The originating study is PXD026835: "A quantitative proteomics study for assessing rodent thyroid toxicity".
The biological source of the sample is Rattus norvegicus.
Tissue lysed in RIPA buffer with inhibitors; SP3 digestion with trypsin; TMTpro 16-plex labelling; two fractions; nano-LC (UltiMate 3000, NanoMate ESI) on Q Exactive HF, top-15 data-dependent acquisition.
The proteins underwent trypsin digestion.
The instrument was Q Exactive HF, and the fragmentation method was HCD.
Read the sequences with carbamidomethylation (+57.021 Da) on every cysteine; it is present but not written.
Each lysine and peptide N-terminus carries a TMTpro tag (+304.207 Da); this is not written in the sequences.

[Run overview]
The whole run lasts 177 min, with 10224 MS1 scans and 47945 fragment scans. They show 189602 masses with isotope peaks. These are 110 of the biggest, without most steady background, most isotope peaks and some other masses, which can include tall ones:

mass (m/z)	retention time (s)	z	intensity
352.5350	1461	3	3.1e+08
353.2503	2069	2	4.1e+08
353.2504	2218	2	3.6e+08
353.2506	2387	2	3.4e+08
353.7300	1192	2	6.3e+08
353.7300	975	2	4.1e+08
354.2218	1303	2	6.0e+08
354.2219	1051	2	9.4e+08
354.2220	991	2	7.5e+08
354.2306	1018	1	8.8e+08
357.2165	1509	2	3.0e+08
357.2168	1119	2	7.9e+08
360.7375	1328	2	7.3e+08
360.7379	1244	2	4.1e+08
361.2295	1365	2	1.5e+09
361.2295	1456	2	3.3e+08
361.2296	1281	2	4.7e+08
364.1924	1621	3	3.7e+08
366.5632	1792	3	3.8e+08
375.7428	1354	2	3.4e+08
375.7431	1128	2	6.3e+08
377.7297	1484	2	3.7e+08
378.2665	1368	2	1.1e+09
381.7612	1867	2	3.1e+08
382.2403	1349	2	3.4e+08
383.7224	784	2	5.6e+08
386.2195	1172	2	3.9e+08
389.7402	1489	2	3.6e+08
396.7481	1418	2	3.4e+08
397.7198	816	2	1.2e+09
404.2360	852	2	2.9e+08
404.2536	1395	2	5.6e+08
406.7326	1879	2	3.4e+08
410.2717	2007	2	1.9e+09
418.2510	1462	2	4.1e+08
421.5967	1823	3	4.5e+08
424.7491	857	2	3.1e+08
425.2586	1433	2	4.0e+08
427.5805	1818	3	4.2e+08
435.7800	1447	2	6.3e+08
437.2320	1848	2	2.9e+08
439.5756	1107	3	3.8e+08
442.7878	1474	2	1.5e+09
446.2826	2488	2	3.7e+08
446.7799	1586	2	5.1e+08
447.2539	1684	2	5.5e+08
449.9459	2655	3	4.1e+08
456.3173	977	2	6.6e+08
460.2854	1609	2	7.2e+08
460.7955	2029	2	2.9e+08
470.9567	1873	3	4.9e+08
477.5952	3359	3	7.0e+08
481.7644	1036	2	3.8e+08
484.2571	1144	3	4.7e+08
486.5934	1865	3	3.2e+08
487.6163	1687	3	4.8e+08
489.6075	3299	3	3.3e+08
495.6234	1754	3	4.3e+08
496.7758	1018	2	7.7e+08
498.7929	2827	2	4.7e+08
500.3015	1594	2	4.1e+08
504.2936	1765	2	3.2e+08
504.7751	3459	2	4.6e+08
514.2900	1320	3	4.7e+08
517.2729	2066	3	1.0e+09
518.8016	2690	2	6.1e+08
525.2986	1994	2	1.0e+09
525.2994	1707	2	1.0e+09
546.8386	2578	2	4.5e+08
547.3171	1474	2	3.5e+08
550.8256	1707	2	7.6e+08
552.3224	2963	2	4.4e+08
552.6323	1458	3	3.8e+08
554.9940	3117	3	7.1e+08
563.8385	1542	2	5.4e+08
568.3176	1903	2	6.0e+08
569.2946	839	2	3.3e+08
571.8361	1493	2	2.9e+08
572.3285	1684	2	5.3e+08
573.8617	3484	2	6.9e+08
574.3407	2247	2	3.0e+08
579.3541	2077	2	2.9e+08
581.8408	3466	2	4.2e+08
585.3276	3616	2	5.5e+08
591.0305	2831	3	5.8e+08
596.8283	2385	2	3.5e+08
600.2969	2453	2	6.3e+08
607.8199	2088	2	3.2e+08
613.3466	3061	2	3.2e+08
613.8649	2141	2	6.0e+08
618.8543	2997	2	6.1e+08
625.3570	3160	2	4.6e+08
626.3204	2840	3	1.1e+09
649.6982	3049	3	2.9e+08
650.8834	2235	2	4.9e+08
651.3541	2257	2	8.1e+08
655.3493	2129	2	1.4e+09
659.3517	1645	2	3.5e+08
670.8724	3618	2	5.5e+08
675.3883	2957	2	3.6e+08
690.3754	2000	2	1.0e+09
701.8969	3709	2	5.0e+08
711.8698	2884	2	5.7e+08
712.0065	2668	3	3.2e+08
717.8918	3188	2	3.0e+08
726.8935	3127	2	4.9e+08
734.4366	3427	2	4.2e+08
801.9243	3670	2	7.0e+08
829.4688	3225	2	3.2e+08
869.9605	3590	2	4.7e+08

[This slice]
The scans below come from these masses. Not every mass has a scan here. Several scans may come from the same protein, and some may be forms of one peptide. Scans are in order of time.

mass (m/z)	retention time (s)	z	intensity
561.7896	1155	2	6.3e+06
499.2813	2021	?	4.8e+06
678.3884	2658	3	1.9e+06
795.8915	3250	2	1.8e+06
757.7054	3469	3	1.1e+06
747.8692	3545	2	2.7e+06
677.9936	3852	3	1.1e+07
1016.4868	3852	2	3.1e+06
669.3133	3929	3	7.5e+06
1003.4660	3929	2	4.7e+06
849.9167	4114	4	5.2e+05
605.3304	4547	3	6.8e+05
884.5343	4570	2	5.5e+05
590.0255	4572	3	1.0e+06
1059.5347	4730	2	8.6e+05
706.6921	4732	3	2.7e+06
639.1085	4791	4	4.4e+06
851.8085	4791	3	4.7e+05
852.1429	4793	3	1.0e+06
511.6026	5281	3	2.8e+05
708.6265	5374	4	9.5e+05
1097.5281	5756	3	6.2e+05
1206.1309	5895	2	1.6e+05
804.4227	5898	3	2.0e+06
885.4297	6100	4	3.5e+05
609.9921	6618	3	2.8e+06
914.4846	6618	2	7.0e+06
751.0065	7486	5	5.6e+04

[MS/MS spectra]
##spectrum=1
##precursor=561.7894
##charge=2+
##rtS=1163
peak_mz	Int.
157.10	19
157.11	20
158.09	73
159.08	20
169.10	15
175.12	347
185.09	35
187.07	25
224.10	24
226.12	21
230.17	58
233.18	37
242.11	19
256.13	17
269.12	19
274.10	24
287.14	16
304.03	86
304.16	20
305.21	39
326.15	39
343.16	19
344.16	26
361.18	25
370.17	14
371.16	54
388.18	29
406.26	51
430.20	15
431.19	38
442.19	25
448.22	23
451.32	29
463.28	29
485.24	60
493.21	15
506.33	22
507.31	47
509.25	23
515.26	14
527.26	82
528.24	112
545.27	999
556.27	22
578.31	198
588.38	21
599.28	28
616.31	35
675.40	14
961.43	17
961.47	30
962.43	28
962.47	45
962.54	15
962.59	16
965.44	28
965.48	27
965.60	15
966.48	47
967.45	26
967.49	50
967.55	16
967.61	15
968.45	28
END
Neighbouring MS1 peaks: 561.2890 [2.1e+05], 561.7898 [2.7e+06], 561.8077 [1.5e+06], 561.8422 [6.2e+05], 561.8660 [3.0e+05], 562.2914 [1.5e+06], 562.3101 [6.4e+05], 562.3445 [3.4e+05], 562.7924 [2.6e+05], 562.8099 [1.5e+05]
Identified fragments: 175.12 y1 | 304.16 y2 | 361.18 y3 | 448.22 y4 | 545.27 y5 | 406.26 b1 | 463.28 b2 | 578.31 b3 | 157.11 y1-H2O | 158.09 y1-NH3 | 287.14 y2-NH3 | 344.16 y3-NH3 | 430.20 y4-H2O | 431.19 y4-NH3 | 527.26 y5-H2O | 528.24 y5-NH3 | 157.10 int PS-CO | 159.08 int GE-CO | 185.09 int PS | 187.07 int GE | 224.10 int PSG-H2O | 242.11 int PSG | 274.10 int SGE | 371.16 int PSGE | 305.21 cleaved tag
Proposed sequence: TGDPSGER
Confidence: confident

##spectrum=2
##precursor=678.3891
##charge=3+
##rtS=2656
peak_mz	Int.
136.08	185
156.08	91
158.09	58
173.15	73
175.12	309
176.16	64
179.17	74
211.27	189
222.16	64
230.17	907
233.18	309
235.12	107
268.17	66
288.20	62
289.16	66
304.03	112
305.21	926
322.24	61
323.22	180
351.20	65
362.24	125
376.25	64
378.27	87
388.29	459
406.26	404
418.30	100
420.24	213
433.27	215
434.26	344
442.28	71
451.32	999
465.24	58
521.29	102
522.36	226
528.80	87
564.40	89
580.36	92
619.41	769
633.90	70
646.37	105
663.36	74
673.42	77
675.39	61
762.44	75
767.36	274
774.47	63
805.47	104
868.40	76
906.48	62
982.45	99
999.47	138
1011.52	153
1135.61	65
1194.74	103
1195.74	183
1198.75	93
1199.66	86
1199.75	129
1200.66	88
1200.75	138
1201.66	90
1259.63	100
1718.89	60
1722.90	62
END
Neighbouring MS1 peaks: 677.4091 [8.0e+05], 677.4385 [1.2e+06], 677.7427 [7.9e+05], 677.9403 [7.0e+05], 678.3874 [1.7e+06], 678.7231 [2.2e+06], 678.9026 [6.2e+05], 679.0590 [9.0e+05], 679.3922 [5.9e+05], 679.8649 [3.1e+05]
Identified fragments: 451.32 y1 | 522.36 y2 | 619.41 y3 | 633.90 y6 2+ | 434.26 b1 | 521.29 b2 | 767.36 b4 | 868.40 b5 | 982.45 b6 | 406.26 a1 | 305.21 cleaved tag
Proposed sequence: ESMDTNKPAK
Confidence: confident

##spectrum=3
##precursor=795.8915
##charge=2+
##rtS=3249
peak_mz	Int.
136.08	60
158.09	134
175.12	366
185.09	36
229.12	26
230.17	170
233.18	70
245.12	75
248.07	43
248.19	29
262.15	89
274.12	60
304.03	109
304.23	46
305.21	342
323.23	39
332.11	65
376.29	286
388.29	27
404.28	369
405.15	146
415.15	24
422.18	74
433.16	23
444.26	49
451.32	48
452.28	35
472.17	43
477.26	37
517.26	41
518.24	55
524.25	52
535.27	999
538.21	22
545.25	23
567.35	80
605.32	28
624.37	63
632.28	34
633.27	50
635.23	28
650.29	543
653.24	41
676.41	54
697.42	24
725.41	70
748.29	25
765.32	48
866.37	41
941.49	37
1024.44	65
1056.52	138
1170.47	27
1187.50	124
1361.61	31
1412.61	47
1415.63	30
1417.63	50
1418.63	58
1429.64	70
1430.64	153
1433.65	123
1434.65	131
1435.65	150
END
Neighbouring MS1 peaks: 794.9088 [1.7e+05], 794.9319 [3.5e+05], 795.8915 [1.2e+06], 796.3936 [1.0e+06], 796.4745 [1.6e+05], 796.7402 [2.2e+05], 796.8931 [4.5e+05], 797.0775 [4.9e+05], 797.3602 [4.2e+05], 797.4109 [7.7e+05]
Identified fragments: 175.12 y1 | 262.15 y2 | 422.18 y3 | 535.27 y4 | 650.29 y5 | 765.32 y6 | 866.37 y7 | 1024.44 y9 | 1187.50 y10 | 404.28 b1 | 567.35 b2 | 624.37 b3 | 725.41 b4 | 941.49 b6 | 1056.52 b7 | 158.09 y1-NH3 | 245.12 y2-NH3 | 405.15 y3-NH3 | 517.26 y4-H2O | 518.24 y4-NH3 | 632.28 y5-H2O | 633.27 y5-NH3 | 748.29 y6-NH3 | 1170.47 y10-NH3 | 376.29 a1 | 697.42 a4 | 229.12 int DL | 248.07 int CS | 274.12 int LC | 332.11 int TDD | 433.16 int TTDD | 136.08 immonium Y | 305.21 cleaved tag
Proposed sequence: VYGTTDDLCSR
Confidence: confident

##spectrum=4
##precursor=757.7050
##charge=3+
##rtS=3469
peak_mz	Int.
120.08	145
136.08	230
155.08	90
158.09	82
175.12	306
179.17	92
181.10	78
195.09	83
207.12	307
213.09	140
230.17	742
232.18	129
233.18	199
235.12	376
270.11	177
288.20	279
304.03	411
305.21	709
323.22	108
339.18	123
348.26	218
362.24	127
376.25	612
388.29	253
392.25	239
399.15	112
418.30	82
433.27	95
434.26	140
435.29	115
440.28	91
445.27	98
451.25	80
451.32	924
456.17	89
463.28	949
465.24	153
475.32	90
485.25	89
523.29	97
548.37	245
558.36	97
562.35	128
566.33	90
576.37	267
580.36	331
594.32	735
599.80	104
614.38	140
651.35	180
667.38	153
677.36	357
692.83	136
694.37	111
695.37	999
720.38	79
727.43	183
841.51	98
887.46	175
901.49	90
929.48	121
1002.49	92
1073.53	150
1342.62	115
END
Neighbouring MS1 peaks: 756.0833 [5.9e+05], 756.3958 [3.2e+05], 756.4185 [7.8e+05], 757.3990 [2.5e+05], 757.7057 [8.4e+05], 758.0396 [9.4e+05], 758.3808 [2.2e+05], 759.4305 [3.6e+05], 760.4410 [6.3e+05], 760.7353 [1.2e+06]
Identified fragments: 451.32 y1 | 580.36 y2 | 727.43 y3 | 887.46 y4 | 1002.49 y5 | 1073.53 y6 | 1342.62 y9 | 392.25 b1 | 463.28 b2 | 594.32 b3 | 695.37 b4 | 929.48 b6 | 465.24 b6 2+ | 599.80 b9 2+ | 692.83 b11 2+ | 562.35 y2-H2O | 445.27 b2-H2O | 677.36 b4-H2O | 435.29 a2 | 566.33 a3 | 667.38 a4 | 901.49 a6 | 155.08 int GP | 195.09 int HG | 207.12 int PH-CO | 213.09 int PD | 235.12 int PH | 270.11 int GPD | 399.15 int PDAD | 120.08 immonium F | 305.21 cleaved tag
Proposed sequence: SAMTPHGPDADCFEK
Confidence: confident

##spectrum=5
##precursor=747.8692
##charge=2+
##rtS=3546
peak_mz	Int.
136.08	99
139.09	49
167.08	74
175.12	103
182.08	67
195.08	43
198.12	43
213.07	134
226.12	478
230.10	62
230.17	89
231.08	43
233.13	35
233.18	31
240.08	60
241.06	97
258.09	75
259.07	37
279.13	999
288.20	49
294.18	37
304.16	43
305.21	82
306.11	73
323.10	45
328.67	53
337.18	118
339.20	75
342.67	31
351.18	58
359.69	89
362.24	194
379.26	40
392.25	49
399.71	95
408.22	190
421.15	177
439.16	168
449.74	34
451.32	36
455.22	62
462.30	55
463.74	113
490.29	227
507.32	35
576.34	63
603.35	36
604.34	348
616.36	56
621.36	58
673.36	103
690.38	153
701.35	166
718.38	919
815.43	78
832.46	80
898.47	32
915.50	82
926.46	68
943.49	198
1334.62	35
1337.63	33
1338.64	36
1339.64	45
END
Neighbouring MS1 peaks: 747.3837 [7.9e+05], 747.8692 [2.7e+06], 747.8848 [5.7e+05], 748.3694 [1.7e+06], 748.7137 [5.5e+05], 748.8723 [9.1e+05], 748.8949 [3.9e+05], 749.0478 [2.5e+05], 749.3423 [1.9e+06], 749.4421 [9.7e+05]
Identified fragments: 182.08 y1 | 279.13 y2 | 439.16 y3 | 362.24 b1 | 490.29 b2 | 604.34 b3 | 718.38 b4 | 815.43 b5 | 943.49 b6 | 421.15 y3-H2O | 701.35 b4-NH3 | 926.46 b6-NH3 | 462.30 a2 | 576.34 a3 | 690.38 a4 | 915.50 a6 | 198.12 int PQ-CO | 226.12 int PQ | 230.10 int CP-CO | 258.09 int CP | 339.20 int PQI | 136.08 immonium Y | 305.21 cleaved tag
Proposed sequence: GQNNPQICPY
Confidence: confident

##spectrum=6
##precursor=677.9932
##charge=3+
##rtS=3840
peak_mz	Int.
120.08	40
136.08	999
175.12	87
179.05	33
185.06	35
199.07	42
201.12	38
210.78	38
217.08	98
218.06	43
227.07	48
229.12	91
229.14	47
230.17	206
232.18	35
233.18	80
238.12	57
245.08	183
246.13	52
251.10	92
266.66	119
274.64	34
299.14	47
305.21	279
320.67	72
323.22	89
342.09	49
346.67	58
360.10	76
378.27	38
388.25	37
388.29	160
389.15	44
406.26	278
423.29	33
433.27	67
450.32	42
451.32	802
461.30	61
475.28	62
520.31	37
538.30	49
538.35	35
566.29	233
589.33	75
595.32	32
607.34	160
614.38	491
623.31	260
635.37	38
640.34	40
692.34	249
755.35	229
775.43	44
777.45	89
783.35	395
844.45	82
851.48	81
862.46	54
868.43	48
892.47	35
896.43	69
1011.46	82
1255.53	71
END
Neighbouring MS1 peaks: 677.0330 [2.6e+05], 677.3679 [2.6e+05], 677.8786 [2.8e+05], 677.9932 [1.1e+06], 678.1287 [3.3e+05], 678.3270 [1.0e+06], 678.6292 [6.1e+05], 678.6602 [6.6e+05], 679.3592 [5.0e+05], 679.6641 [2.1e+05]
Identified fragments: 451.32 y1 | 614.38 y2 | 777.45 y3 | 892.47 y4 | 406.26 b1 | 566.29 b2 | 623.31 b3 | 783.35 b4 | 896.43 b5 | 1011.46 b6 | 1255.53 b8 | 378.27 a1 | 538.30 a2 | 595.32 a3 | 755.35 a4 | 868.43 a5 | 201.12 int LD-CO | 217.08 int DE-CO | 218.06 int CG | 227.07 int DE-H2O | 229.12 int LD | 245.08 int DE | 342.09 int DED-H2O | 360.10 int DED | 389.15 int CLD | 136.08 immonium Y | 305.21 cleaved tag
Proposed sequence: TCGCLDEDYYK
Confidence: confident

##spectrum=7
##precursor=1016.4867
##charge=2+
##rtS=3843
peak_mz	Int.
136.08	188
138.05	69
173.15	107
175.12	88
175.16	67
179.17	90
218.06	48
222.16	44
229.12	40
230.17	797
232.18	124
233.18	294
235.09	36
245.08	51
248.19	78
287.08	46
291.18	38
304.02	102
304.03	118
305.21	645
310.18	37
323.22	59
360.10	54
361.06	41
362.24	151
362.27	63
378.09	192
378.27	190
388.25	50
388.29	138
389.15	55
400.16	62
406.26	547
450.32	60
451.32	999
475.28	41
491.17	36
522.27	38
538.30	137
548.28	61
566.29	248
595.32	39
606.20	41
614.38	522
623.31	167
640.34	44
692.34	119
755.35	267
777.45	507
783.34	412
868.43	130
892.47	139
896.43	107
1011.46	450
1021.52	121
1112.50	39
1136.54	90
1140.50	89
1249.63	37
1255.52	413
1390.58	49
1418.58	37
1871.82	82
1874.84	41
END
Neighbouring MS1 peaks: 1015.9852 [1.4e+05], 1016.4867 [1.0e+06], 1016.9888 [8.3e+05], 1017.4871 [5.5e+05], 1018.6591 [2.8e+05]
The same neutral mass as scan 6, at another charge and at about the same time. Recurring here: that scan's b4, b5, b6, b8, y1, y2, y3 and y4.
Identified fragments: 451.32 y1 | 614.38 y2 | 777.45 y3 | 892.47 y4 | 1021.52 y5 | 1136.54 y6 | 1249.63 y7 | 406.26 b1 | 566.29 b2 | 623.31 b3 | 783.34 b4 | 896.43 b5 | 1011.46 b6 | 1140.50 b7 | 1255.52 b8 | 1418.58 b9 | 548.28 b2-H2O | 378.27 a1 | 538.30 a2 | 595.32 a3 | 755.35 a4 | 868.43 a5 | 1112.50 a7 | 1390.58 a9 | 218.06 int CG | 229.12 int LD | 245.08 int DE | 360.10 int DED | 378.09 int CGC | 389.15 int CLD | 491.17 int CGCL | 136.08 immonium Y | 305.21 cleaved tag
Proposed sequence: TCGCLDEDYYK
Confidence: confident

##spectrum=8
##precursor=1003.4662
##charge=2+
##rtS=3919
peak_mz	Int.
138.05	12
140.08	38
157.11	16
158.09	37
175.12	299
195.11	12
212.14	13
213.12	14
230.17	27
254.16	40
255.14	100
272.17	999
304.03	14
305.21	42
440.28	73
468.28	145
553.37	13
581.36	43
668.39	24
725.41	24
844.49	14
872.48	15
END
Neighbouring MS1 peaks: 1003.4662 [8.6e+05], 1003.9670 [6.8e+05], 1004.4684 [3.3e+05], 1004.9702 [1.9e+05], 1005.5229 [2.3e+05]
Identified fragments: 175.12 y1 | 272.17 y2 | 468.28 b1 | 581.36 b2 | 668.39 b3 | 725.41 b4 | 872.48 b5 | 157.11 y1-H2O | 158.09 y1-NH3 | 254.16 y2-H2O | 255.14 y2-NH3 | 440.28 a1 | 553.37 a2 | 844.49 a5 | 305.21 cleaved tag
Proposed sequence: YISGFGNECASEDPR
Confidence: confident

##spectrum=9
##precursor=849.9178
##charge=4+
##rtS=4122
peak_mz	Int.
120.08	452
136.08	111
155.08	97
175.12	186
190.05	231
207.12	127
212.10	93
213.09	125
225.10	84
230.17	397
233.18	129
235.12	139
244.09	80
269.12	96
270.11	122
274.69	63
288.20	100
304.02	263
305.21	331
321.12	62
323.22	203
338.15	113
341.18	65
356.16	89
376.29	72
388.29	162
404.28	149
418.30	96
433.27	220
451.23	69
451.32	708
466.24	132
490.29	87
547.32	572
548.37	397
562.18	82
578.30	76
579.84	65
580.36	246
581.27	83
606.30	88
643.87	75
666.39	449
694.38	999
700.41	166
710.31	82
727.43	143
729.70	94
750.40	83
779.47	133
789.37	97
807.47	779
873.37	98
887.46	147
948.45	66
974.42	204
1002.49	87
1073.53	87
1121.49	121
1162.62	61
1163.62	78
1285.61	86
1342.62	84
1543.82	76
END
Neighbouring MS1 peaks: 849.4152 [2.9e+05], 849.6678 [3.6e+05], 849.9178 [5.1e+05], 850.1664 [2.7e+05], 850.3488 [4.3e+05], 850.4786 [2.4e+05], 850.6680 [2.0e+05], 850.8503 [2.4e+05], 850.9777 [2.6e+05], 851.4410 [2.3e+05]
Identified fragments: 451.32 y1 | 580.36 y2 | 727.43 y3 | 887.46 y4 | 1002.49 y5 | 1073.53 y6 | 1285.61 y8 | 1342.62 y9 | 433.27 b1 | 490.29 b2 | 547.32 b3 | 694.38 b4 | 807.47 b5 | 1162.62 b10 | 750.40 b13 2+ | 666.39 a4 | 779.47 a5 | 155.08 int PG | 207.12 int PH-CO | 212.10 int PGG | 213.09 int PD | 225.10 int HS | 235.12 int PH | 269.12 int PGGG | 270.11 int GPD | 356.16 int PGGGS | 120.08 immonium F | 305.21 cleaved tag | 1163.62 b10 M+1
Proposed sequence: QGGFLPGGGSLHSAM[Oxidation]TPHGPDADCFEK at M+2
Confidence: confident

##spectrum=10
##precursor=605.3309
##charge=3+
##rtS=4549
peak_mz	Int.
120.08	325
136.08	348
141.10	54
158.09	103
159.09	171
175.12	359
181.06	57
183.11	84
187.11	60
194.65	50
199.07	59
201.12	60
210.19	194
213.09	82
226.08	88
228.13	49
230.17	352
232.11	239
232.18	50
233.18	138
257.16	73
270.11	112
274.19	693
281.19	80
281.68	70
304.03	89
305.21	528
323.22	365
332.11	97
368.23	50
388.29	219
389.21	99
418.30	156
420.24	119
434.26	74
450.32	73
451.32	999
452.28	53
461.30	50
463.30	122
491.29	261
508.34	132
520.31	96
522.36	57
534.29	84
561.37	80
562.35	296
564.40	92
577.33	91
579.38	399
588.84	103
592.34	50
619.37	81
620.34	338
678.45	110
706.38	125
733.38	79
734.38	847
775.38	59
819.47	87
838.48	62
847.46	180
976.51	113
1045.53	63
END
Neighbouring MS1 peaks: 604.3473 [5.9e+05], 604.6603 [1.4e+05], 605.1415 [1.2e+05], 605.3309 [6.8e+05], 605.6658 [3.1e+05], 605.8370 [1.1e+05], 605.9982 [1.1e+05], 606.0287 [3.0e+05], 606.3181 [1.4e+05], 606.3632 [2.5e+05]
Identified fragments: 451.32 y1 | 579.38 y2 | 678.45 y3 | 838.48 y4 | 491.29 b1 | 620.34 b2 | 734.38 b3 | 847.46 b4 | 976.51 b5 | 561.37 y2-H2O | 562.35 y2-NH3 | 281.68 y2-NH3 2+ | 463.30 a1 | 592.34 a2 | 706.38 a3 | 819.47 a4 | 159.09 immonium W | 305.21 cleaved tag
Proposed sequence: WENLECVQK
Confidence: confident

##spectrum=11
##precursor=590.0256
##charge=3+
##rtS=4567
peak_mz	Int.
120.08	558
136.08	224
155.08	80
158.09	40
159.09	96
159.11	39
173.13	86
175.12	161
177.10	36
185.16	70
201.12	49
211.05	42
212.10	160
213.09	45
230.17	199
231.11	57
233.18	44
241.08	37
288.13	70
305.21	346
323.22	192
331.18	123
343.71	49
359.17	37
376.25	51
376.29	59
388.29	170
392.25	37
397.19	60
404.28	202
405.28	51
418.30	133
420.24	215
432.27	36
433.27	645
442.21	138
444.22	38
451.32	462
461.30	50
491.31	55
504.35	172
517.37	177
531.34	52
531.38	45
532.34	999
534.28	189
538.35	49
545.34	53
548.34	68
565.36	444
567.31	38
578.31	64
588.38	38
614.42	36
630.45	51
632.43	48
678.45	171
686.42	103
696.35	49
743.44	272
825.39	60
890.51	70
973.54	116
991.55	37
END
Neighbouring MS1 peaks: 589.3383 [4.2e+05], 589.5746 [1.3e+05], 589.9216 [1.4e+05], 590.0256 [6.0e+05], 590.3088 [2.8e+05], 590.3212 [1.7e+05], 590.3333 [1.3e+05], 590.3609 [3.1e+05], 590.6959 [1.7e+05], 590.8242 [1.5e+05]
Identified fragments: 451.32 y1 | 565.36 y2 | 678.45 y3 | 433.27 b1 | 532.34 b2 | 686.42 b4 | 743.44 b5 | 890.51 b6 | 991.55 b7 | 548.34 y2-NH3 | 973.54 b7-H2O | 405.28 a1 | 504.35 a2 | 155.08 int PG | 173.13 int TV-CO | 201.12 int TV | 212.10 int PGG | 359.17 int PGGF | 120.08 immonium F | 305.21 cleaved tag
Proposed sequence: QVPGGFTVINK
Confidence: confident

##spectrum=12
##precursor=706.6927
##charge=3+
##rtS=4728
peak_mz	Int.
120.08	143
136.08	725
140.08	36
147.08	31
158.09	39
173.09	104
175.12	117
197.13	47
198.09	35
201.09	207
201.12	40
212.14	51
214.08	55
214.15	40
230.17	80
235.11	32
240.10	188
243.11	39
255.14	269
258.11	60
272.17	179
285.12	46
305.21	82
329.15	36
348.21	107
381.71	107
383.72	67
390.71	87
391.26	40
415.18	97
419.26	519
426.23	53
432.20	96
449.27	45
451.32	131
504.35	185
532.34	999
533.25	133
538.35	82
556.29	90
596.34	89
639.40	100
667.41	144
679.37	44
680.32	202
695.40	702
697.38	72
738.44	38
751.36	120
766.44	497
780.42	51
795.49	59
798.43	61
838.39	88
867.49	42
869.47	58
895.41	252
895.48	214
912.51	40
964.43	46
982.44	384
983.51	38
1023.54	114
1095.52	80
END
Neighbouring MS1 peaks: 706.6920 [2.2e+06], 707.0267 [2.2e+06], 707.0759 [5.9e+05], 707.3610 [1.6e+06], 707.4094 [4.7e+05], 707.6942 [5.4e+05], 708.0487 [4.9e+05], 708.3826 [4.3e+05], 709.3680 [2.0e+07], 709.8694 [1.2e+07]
Identified fragments: 175.12 y1 | 272.17 y2 | 432.20 y3 | 533.25 y4 | 680.32 y5 | 751.36 y6 | 838.39 y7 | 895.41 y8 | 982.44 y9 | 1095.52 y10 | 419.26 b1 | 532.34 b2 | 695.40 b3 | 766.44 b4 | 895.48 b5 | 1023.54 b6 | 158.09 y1-NH3 | 255.14 y2-NH3 | 415.18 y3-NH3 | 964.43 y9-H2O | 391.26 a1 | 504.35 a2 | 667.41 a3 | 738.44 a4 | 867.49 a5 | 173.09 int AE-CO | 201.09 int AE | 201.12 int LS | 235.11 int YA | 240.10 int EQ-H2O | 258.11 int EQ | 329.15 int AEQ | 120.08 immonium F | 136.08 immonium Y | 305.21 cleaved tag
Proposed sequence: NLYAEQLSGSAFTCPR
Confidence: confident

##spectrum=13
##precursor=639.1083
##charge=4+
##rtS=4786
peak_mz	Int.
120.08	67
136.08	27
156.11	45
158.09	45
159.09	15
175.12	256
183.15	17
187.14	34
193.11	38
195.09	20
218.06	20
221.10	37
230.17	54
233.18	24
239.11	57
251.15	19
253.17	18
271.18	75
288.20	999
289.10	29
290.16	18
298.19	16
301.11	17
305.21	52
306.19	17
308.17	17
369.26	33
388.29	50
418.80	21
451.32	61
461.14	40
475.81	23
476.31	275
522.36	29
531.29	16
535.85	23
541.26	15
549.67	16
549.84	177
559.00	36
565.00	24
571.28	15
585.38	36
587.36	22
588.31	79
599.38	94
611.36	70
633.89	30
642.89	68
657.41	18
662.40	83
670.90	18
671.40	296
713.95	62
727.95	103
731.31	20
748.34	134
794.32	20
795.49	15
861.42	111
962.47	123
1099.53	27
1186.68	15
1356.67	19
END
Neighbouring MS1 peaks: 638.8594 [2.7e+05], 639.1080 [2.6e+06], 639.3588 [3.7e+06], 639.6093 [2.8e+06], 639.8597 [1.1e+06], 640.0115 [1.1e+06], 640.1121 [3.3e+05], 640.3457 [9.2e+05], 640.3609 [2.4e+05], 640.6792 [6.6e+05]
Identified fragments: 175.12 y1 | 288.20 y2 | 531.29 y5 | 588.31 y6 | 748.34 y7 | 861.42 y8 | 962.47 y9 | 1099.53 y10 | 1356.67 y13 | 369.26 b1 2+ | 418.80 b2 2+ | 476.31 b3 2+ | 549.84 b4 2+ | 599.38 b5 2+ | 642.89 b6 2+ | 671.40 b7 2+ | 727.95 b8 2+ | 565.00 b10 3+ | 158.09 y1-NH3 | 271.18 y2-NH3 | 571.28 y6-NH3 | 731.31 y7-NH3 | 541.26 y10-H2O 2+ | 633.89 b6-H2O 2+ | 662.40 b7-H2O 2+ | 218.06 int CG | 221.10 int HT-H2O | 239.11 int HT | 251.15 int LH | 289.10 int CGA | 301.11 int GAGD | 308.17 int GLH | 120.08 immonium F | 305.21 cleaved tag
Proposed sequence: KVDFVSGLHTLCGAGDIR
Confidence: confident

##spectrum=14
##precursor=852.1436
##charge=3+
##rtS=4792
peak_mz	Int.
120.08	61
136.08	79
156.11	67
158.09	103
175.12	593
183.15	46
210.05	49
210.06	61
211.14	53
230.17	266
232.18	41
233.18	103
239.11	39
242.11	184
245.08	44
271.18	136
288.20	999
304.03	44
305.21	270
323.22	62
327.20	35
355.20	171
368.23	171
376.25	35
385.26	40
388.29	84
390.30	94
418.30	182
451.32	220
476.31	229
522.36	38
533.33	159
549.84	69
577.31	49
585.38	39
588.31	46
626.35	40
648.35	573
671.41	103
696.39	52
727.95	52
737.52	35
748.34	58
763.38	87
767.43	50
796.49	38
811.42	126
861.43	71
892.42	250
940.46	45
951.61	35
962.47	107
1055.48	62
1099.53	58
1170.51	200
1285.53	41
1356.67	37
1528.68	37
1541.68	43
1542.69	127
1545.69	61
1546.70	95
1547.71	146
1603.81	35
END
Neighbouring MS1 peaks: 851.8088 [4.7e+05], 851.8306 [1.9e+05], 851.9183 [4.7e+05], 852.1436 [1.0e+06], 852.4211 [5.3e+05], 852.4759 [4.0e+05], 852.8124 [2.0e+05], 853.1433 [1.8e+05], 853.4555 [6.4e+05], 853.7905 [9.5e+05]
Identified fragments: 175.12 y1 | 288.20 y2 | 588.31 y6 | 748.34 y7 | 861.43 y8 | 962.47 y9 | 1099.53 y10 | 1356.67 y13 | 737.52 b1 | 951.61 b3 | 476.31 b3 2+ | 549.84 b4 2+ | 671.41 b7 2+ | 727.95 b8 2+ | 158.09 y1-NH3 | 271.18 y2-NH3 | 120.08 immonium F | 305.21 cleaved tag
Proposed sequence: KVDFVSGLHTLCGAGDIR at M+1
Confidence: confident

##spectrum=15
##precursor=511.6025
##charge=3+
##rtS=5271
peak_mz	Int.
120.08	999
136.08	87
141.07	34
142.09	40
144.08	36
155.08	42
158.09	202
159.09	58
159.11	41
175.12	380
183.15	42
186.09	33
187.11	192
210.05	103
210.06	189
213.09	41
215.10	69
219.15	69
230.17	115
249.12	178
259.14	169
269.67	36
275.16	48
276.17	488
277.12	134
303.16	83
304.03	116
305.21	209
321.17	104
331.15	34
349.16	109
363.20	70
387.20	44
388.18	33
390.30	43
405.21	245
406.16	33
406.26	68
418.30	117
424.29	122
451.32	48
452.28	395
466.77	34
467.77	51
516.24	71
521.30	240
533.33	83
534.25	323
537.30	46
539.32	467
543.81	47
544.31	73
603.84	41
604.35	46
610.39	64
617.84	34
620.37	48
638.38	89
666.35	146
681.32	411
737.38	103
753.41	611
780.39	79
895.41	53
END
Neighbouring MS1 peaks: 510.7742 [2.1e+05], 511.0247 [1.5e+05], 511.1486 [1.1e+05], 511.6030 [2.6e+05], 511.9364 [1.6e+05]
Identified fragments: 175.12 y1 | 276.17 y2 | 405.21 y3 | 534.25 y4 | 681.32 y5 | 780.39 y6 | 895.41 y7 | 452.28 b1 | 539.32 b2 | 638.38 b3 | 753.41 b4 | 158.09 y1-NH3 | 259.14 y2-NH3 | 387.20 y3-H2O | 388.18 y3-NH3 | 516.24 y4-H2O | 521.30 b2-H2O | 620.37 b3-H2O | 424.29 a1 | 610.39 a3 | 159.11 int SV-CO | 187.11 int SV | 215.10 int VD | 249.12 int FE-CO | 277.12 int FE | 406.16 int FEE | 120.08 immonium F | 305.21 cleaved tag
Proposed sequence: FSVDVFEETR
Confidence: confident

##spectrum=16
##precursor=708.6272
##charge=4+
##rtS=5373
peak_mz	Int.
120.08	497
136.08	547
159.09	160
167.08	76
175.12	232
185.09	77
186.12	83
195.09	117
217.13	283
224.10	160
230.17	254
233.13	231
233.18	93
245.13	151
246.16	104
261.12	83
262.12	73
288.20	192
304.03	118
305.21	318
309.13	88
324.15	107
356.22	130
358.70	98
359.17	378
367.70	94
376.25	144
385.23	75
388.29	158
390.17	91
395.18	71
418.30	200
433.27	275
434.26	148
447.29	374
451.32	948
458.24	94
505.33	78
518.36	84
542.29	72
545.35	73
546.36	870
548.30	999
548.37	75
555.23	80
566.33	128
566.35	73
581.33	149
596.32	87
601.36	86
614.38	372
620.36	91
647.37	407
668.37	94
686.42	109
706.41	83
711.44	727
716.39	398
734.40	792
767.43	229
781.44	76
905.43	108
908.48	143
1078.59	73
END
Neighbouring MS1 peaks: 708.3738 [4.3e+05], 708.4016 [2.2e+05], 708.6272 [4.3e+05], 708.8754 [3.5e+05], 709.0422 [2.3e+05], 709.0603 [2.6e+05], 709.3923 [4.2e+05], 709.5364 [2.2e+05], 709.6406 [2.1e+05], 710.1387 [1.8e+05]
Identified fragments: 451.32 y1 | 614.38 y2 | 711.44 y3 | 356.22 y3 2+ | 433.27 b1 | 548.30 b2 | 647.37 b3 | 734.40 b4 | 716.39 b4-H2O | 706.41 a4 | 167.08 int SP-H2O | 185.09 int SP | 195.09 int HG | 217.13 int PF-CO | 233.13 int PY-CO | 245.13 int PF | 261.12 int PY | 262.12 int FN | 309.13 int HGN | 324.15 int WH | 359.17 int PFN | 395.18 int AWH | 458.24 int PFNV | 120.08 immonium F | 136.08 immonium Y | 159.09 immonium W | 305.21 cleaved tag
Proposed sequence: QDVSPFNVVAWHGNYTPYK at M+1
Confidence: fairly confident

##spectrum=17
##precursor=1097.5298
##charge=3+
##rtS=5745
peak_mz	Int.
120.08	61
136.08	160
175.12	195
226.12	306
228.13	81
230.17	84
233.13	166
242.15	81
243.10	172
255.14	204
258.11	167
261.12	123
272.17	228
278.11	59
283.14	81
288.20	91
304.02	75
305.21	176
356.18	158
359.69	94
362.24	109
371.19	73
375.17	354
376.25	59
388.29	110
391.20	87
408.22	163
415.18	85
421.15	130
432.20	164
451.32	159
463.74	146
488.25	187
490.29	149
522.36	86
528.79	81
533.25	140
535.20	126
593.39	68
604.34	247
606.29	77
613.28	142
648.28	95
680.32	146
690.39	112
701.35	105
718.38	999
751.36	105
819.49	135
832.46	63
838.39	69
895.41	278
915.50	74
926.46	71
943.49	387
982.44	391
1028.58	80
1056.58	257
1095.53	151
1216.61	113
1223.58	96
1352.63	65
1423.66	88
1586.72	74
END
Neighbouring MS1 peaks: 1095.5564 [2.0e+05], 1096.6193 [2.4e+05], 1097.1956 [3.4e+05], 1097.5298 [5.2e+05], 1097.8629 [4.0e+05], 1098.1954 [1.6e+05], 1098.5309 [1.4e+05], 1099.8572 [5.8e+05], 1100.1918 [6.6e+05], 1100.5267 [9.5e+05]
Identified fragments: 175.12 y1 | 272.17 y2 | 432.20 y3 | 533.25 y4 | 680.32 y5 | 751.36 y6 | 838.39 y7 | 895.41 y8 | 982.44 y9 | 1095.53 y10 | 1223.58 y11 | 1352.63 y12 | 1423.66 y13 | 1586.72 y14 | 362.24 b1 | 490.29 b2 | 604.34 b3 | 718.38 b4 | 943.49 b6 | 1056.58 b7 | 1216.61 b8 | 255.14 y2-NH3 | 415.18 y3-NH3 | 701.35 b4-NH3 | 926.46 b6-NH3 | 690.39 a4 | 915.50 a6 | 1028.58 a7 | 226.12 int PQ | 228.13 int NL | 233.13 int PY-CO | 242.15 int QI | 258.11 int EQ | 261.12 int PY | 278.11 int YN | 371.19 int EQL | 375.17 int PYN | 391.20 int YNL | 421.15 int CPY | 488.25 int PYNL | 535.20 int CPYN | 120.08 immonium F | 136.08 immonium Y | 305.21 cleaved tag
Proposed sequence: GQNNPQICPYNLYAEQLSGSAFTCPR at M+1
Confidence: confident

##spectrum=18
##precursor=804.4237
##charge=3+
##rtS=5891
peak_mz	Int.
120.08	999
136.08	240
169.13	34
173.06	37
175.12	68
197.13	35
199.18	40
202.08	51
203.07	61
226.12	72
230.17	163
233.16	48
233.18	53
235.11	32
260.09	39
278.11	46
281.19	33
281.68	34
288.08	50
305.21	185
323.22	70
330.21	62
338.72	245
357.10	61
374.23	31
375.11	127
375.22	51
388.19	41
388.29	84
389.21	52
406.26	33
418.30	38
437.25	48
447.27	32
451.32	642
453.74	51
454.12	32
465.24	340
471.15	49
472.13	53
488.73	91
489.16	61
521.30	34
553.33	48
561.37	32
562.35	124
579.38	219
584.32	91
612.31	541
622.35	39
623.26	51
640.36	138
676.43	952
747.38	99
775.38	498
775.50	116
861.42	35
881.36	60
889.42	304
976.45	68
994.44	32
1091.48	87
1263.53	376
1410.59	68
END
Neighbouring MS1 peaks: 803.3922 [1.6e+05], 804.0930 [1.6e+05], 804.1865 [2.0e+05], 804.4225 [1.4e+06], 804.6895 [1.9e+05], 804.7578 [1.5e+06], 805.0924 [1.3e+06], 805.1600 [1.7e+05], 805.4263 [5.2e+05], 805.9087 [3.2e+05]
Identified fragments: 451.32 y1 | 579.38 y2 | 676.43 y3 | 338.72 y3 2+ | 775.50 y4 | 465.24 b1 | 612.31 b2 | 775.38 b3 | 889.42 b4 | 976.45 b5 | 1091.48 b6 | 1263.53 b8 | 1410.59 b9 | 561.37 y2-H2O | 562.35 y2-NH3 | 281.68 y2-NH3 2+ | 330.21 y3-NH3 2+ | 437.25 a1 | 584.32 a2 | 747.38 a3 | 861.42 a4 | 169.13 int VP-CO | 173.06 int DG | 197.13 int VP | 202.08 int NS | 203.07 int SD | 226.12 int PQ | 260.09 int SDG | 278.11 int YN | 288.08 int DGD | 375.11 int SDGD | 120.08 immonium F | 136.08 immonium Y | 305.21 cleaved tag
Proposed sequence: CFYNSDGDFLIVPQK
Confidence: confident

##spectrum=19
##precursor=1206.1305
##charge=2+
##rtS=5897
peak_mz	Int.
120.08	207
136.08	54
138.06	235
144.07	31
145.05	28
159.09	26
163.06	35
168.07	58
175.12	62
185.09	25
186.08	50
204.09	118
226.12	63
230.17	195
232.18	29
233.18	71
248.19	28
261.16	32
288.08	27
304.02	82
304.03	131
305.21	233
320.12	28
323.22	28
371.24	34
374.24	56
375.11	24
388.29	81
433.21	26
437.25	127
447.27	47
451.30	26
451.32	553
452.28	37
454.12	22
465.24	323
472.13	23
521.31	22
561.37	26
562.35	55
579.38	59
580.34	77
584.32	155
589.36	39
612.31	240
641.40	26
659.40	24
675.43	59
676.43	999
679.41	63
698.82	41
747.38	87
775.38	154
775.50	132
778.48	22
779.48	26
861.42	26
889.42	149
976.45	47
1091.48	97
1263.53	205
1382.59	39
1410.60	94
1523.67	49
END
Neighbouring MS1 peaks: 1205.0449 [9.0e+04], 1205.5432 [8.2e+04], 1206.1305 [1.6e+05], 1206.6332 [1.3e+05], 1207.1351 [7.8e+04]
Same neutral mass as scan 18, in a different charge state and at about the same time. The peaks in common include that scan's b5, b6, b8, b9, y1, y2, y3 and y4.
Identified fragments: 451.32 y1 | 579.38 y2 | 676.43 y3 | 775.50 y4 | 465.24 b1 | 612.31 b2 | 775.38 b3 | 889.42 b4 | 976.45 b5 | 1091.48 b6 | 1263.53 b8 | 1410.60 b9 | 1523.67 b10 | 561.37 y2-H2O | 562.35 y2-NH3 | 659.40 y3-NH3 | 437.25 a1 | 584.32 a2 | 747.38 a3 | 861.42 a4 | 1382.59 a9 | 226.12 int PQ | 261.16 int FL | 288.08 int DGD | 320.12 int GDF | 375.11 int SDGD | 433.21 int GDFL | 120.08 immonium F | 136.08 immonium Y | 305.21 cleaved tag
Proposed sequence: CFYNSDGDFLIVPQK
Confidence: confident

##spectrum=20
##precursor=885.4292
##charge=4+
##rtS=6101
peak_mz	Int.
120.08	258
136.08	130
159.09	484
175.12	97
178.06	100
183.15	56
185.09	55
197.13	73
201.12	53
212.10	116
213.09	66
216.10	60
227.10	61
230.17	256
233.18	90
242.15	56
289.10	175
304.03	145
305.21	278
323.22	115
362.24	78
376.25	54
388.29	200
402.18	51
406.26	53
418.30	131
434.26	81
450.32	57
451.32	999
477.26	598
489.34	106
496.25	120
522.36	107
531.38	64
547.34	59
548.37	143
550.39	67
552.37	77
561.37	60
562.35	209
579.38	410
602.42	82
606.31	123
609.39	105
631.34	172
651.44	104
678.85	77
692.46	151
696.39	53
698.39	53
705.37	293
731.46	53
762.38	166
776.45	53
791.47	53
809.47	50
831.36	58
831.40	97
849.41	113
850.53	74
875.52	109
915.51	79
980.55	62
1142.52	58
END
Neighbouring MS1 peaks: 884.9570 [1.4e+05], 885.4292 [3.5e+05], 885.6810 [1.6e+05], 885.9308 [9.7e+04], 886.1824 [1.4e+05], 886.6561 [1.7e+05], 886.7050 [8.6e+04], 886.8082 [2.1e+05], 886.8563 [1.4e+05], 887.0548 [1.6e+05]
Identified fragments: 451.32 y1 | 579.38 y2 | 692.46 y3 | 980.55 y5 | 362.24 b1 | 477.26 b2 | 631.34 b4 | 762.38 b5 | 849.41 b6 | 561.37 y2-H2O | 562.35 y2-NH3 | 831.40 b6-H2O | 185.09 int DP-CO | 213.09 int DP | 242.15 int QI | 289.10 int CQ | 402.18 int ICQ | 159.09 immonium W | 305.21 cleaved tag
Proposed sequence: GDPGMSWNDINCEHLNNWICQIQK at M+1
Confidence: leaning

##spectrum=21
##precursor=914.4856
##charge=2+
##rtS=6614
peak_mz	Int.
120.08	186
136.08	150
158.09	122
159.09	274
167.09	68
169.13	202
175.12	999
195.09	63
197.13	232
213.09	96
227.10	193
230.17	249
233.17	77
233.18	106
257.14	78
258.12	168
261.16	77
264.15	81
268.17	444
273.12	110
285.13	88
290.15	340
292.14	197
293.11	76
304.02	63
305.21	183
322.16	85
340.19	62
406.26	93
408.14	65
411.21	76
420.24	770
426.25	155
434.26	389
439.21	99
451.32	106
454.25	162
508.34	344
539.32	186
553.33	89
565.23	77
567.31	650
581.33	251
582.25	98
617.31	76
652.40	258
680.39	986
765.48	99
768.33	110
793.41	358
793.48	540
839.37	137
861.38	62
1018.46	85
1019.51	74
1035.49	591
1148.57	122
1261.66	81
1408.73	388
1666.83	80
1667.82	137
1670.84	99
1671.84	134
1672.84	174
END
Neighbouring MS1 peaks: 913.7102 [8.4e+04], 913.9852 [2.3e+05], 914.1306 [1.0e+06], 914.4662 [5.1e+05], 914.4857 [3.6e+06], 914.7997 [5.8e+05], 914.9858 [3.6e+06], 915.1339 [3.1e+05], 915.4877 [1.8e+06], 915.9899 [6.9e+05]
Identified fragments: 175.12 y1 | 290.15 y2 | 582.25 y4 | 768.33 y5 | 839.37 y6 | 1035.49 y8 | 1148.57 y9 | 1261.66 y10 | 1408.73 y11 | 420.24 b1 | 567.31 b2 | 680.39 b3 | 793.48 b4 | 158.09 y1-NH3 | 273.12 y2-NH3 | 565.23 y4-NH3 | 1018.46 y8-NH3 | 539.32 a2 | 652.40 a3 | 765.48 a4 | 169.13 int PV-CO | 197.13 int PV | 233.17 int FL-CO | 258.12 int AW | 261.16 int FL | 268.17 int PVA | 293.11 int YE | 408.14 int YED | 454.25 int PVAW | 617.31 int PVAWY | 120.08 immonium F | 136.08 immonium Y | 159.09 immonium W | 305.21 cleaved tag
Proposed sequence: DFLIPVAWYEDR
Confidence: confident

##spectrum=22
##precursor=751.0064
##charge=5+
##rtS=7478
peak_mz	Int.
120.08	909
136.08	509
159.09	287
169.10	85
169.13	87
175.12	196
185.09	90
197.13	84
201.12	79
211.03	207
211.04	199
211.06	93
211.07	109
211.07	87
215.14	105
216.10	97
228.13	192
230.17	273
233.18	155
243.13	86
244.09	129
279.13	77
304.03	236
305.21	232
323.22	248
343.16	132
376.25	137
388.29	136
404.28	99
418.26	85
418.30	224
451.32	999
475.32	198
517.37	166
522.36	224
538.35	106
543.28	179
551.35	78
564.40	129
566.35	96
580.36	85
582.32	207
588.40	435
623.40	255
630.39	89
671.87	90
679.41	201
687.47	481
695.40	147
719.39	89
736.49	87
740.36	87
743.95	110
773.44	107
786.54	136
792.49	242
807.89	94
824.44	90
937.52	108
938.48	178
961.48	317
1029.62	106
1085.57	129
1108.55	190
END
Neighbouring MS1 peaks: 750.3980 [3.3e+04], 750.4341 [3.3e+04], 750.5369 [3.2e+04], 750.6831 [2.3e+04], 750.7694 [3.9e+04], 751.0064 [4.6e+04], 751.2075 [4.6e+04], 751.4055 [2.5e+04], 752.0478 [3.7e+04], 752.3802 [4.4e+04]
Identified fragments: 451.32 y1 | 522.36 y2 | 623.40 y3 | 736.49 y4 | 582.32 b2 | 695.40 b3 | 824.44 b4 | 938.48 b5 | 1085.57 b6 | 120.08 immonium F | 136.08 immonium Y | 305.21 cleaved tag
Proposed sequence: YNLENFMVINAVAFDHADPSIFTVLTAK at M+2
Confidence: fairly confident

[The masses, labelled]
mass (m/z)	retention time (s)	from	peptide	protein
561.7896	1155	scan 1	TGDPSGER	Mrc1
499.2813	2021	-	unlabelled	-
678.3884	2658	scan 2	ESMDTNKPAK	Gas2
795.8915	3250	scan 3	VYGTTDDLCSR	Mrc1
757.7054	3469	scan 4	SAMTPHGPDADCFEK	Hgd
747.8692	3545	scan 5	GQNNPQICPY	Hgd
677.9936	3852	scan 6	TCGCLDEDYYK	Hgd
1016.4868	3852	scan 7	TCGCLDEDYYK	Hgd
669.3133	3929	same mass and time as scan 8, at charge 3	YISGFGNECASEDPR	Hgd
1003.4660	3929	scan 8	YISGFGNECASEDPR	Hgd
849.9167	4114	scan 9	QGGFLPGGGSLHSAM[Oxidation]TPHGPDADCFEK at M+2	Hgd
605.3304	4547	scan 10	WENLECVQK	Mrc1
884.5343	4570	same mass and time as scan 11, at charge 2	QVPGGFTVINK	Hgd
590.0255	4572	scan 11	QVPGGFTVINK	Hgd
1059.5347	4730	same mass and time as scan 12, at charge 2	NLYAEQLSGSAFTCPR	Hgd
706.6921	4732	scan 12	NLYAEQLSGSAFTCPR	Hgd
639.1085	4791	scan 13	KVDFVSGLHTLCGAGDIR	Hgd
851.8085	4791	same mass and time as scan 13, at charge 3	KVDFVSGLHTLCGAGDIR	Hgd
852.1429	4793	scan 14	KVDFVSGLHTLCGAGDIR at M+1	Hgd
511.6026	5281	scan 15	FSVDVFEETR	Hgd
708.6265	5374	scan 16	QDVSPFNVVAWHGNYTPYK at M+1	Hgd
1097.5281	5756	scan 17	GQNNPQICPYNLYAEQLSGSAFTCPR at M+1	Hgd
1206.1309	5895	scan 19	CFYNSDGDFLIVPQK	Hgd
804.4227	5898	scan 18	CFYNSDGDFLIVPQK	Hgd
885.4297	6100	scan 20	GDPGMSWNDINCEHLNNWICQIQK at M+1 (uncertain)	Mrc1, if the peptide is right
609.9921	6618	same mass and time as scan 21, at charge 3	DFLIPVAWYEDR	Hgd
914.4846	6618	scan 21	DFLIPVAWYEDR	Hgd
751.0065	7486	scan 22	YNLENFMVINAVAFDHADPSIFTVLTAK at M+2	Hgd

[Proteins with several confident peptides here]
- Scans 1, 3 and 10: 3 peptides of Macrophage mannose receptor 1 (Mrc1, D3ZD31). These scans cover residues 148-158, 334-342 and 1328-1335 of its 1463 residues. Scan 20 may belong here too.
- Scans 4, 5, 6, 7, 8, 9, 11, 12, 13, 14, 15, 16, 17, 18, 19, 21 and 22: 14 peptides of Homogentisate 1,2-dioxygenase (Hgd, A6IR88). These scans cover residues 6-20, 28-53, 109-126, 146-160, 188-197, 226-248, 258-304, 354-380 and 415-425 of its 445 residues.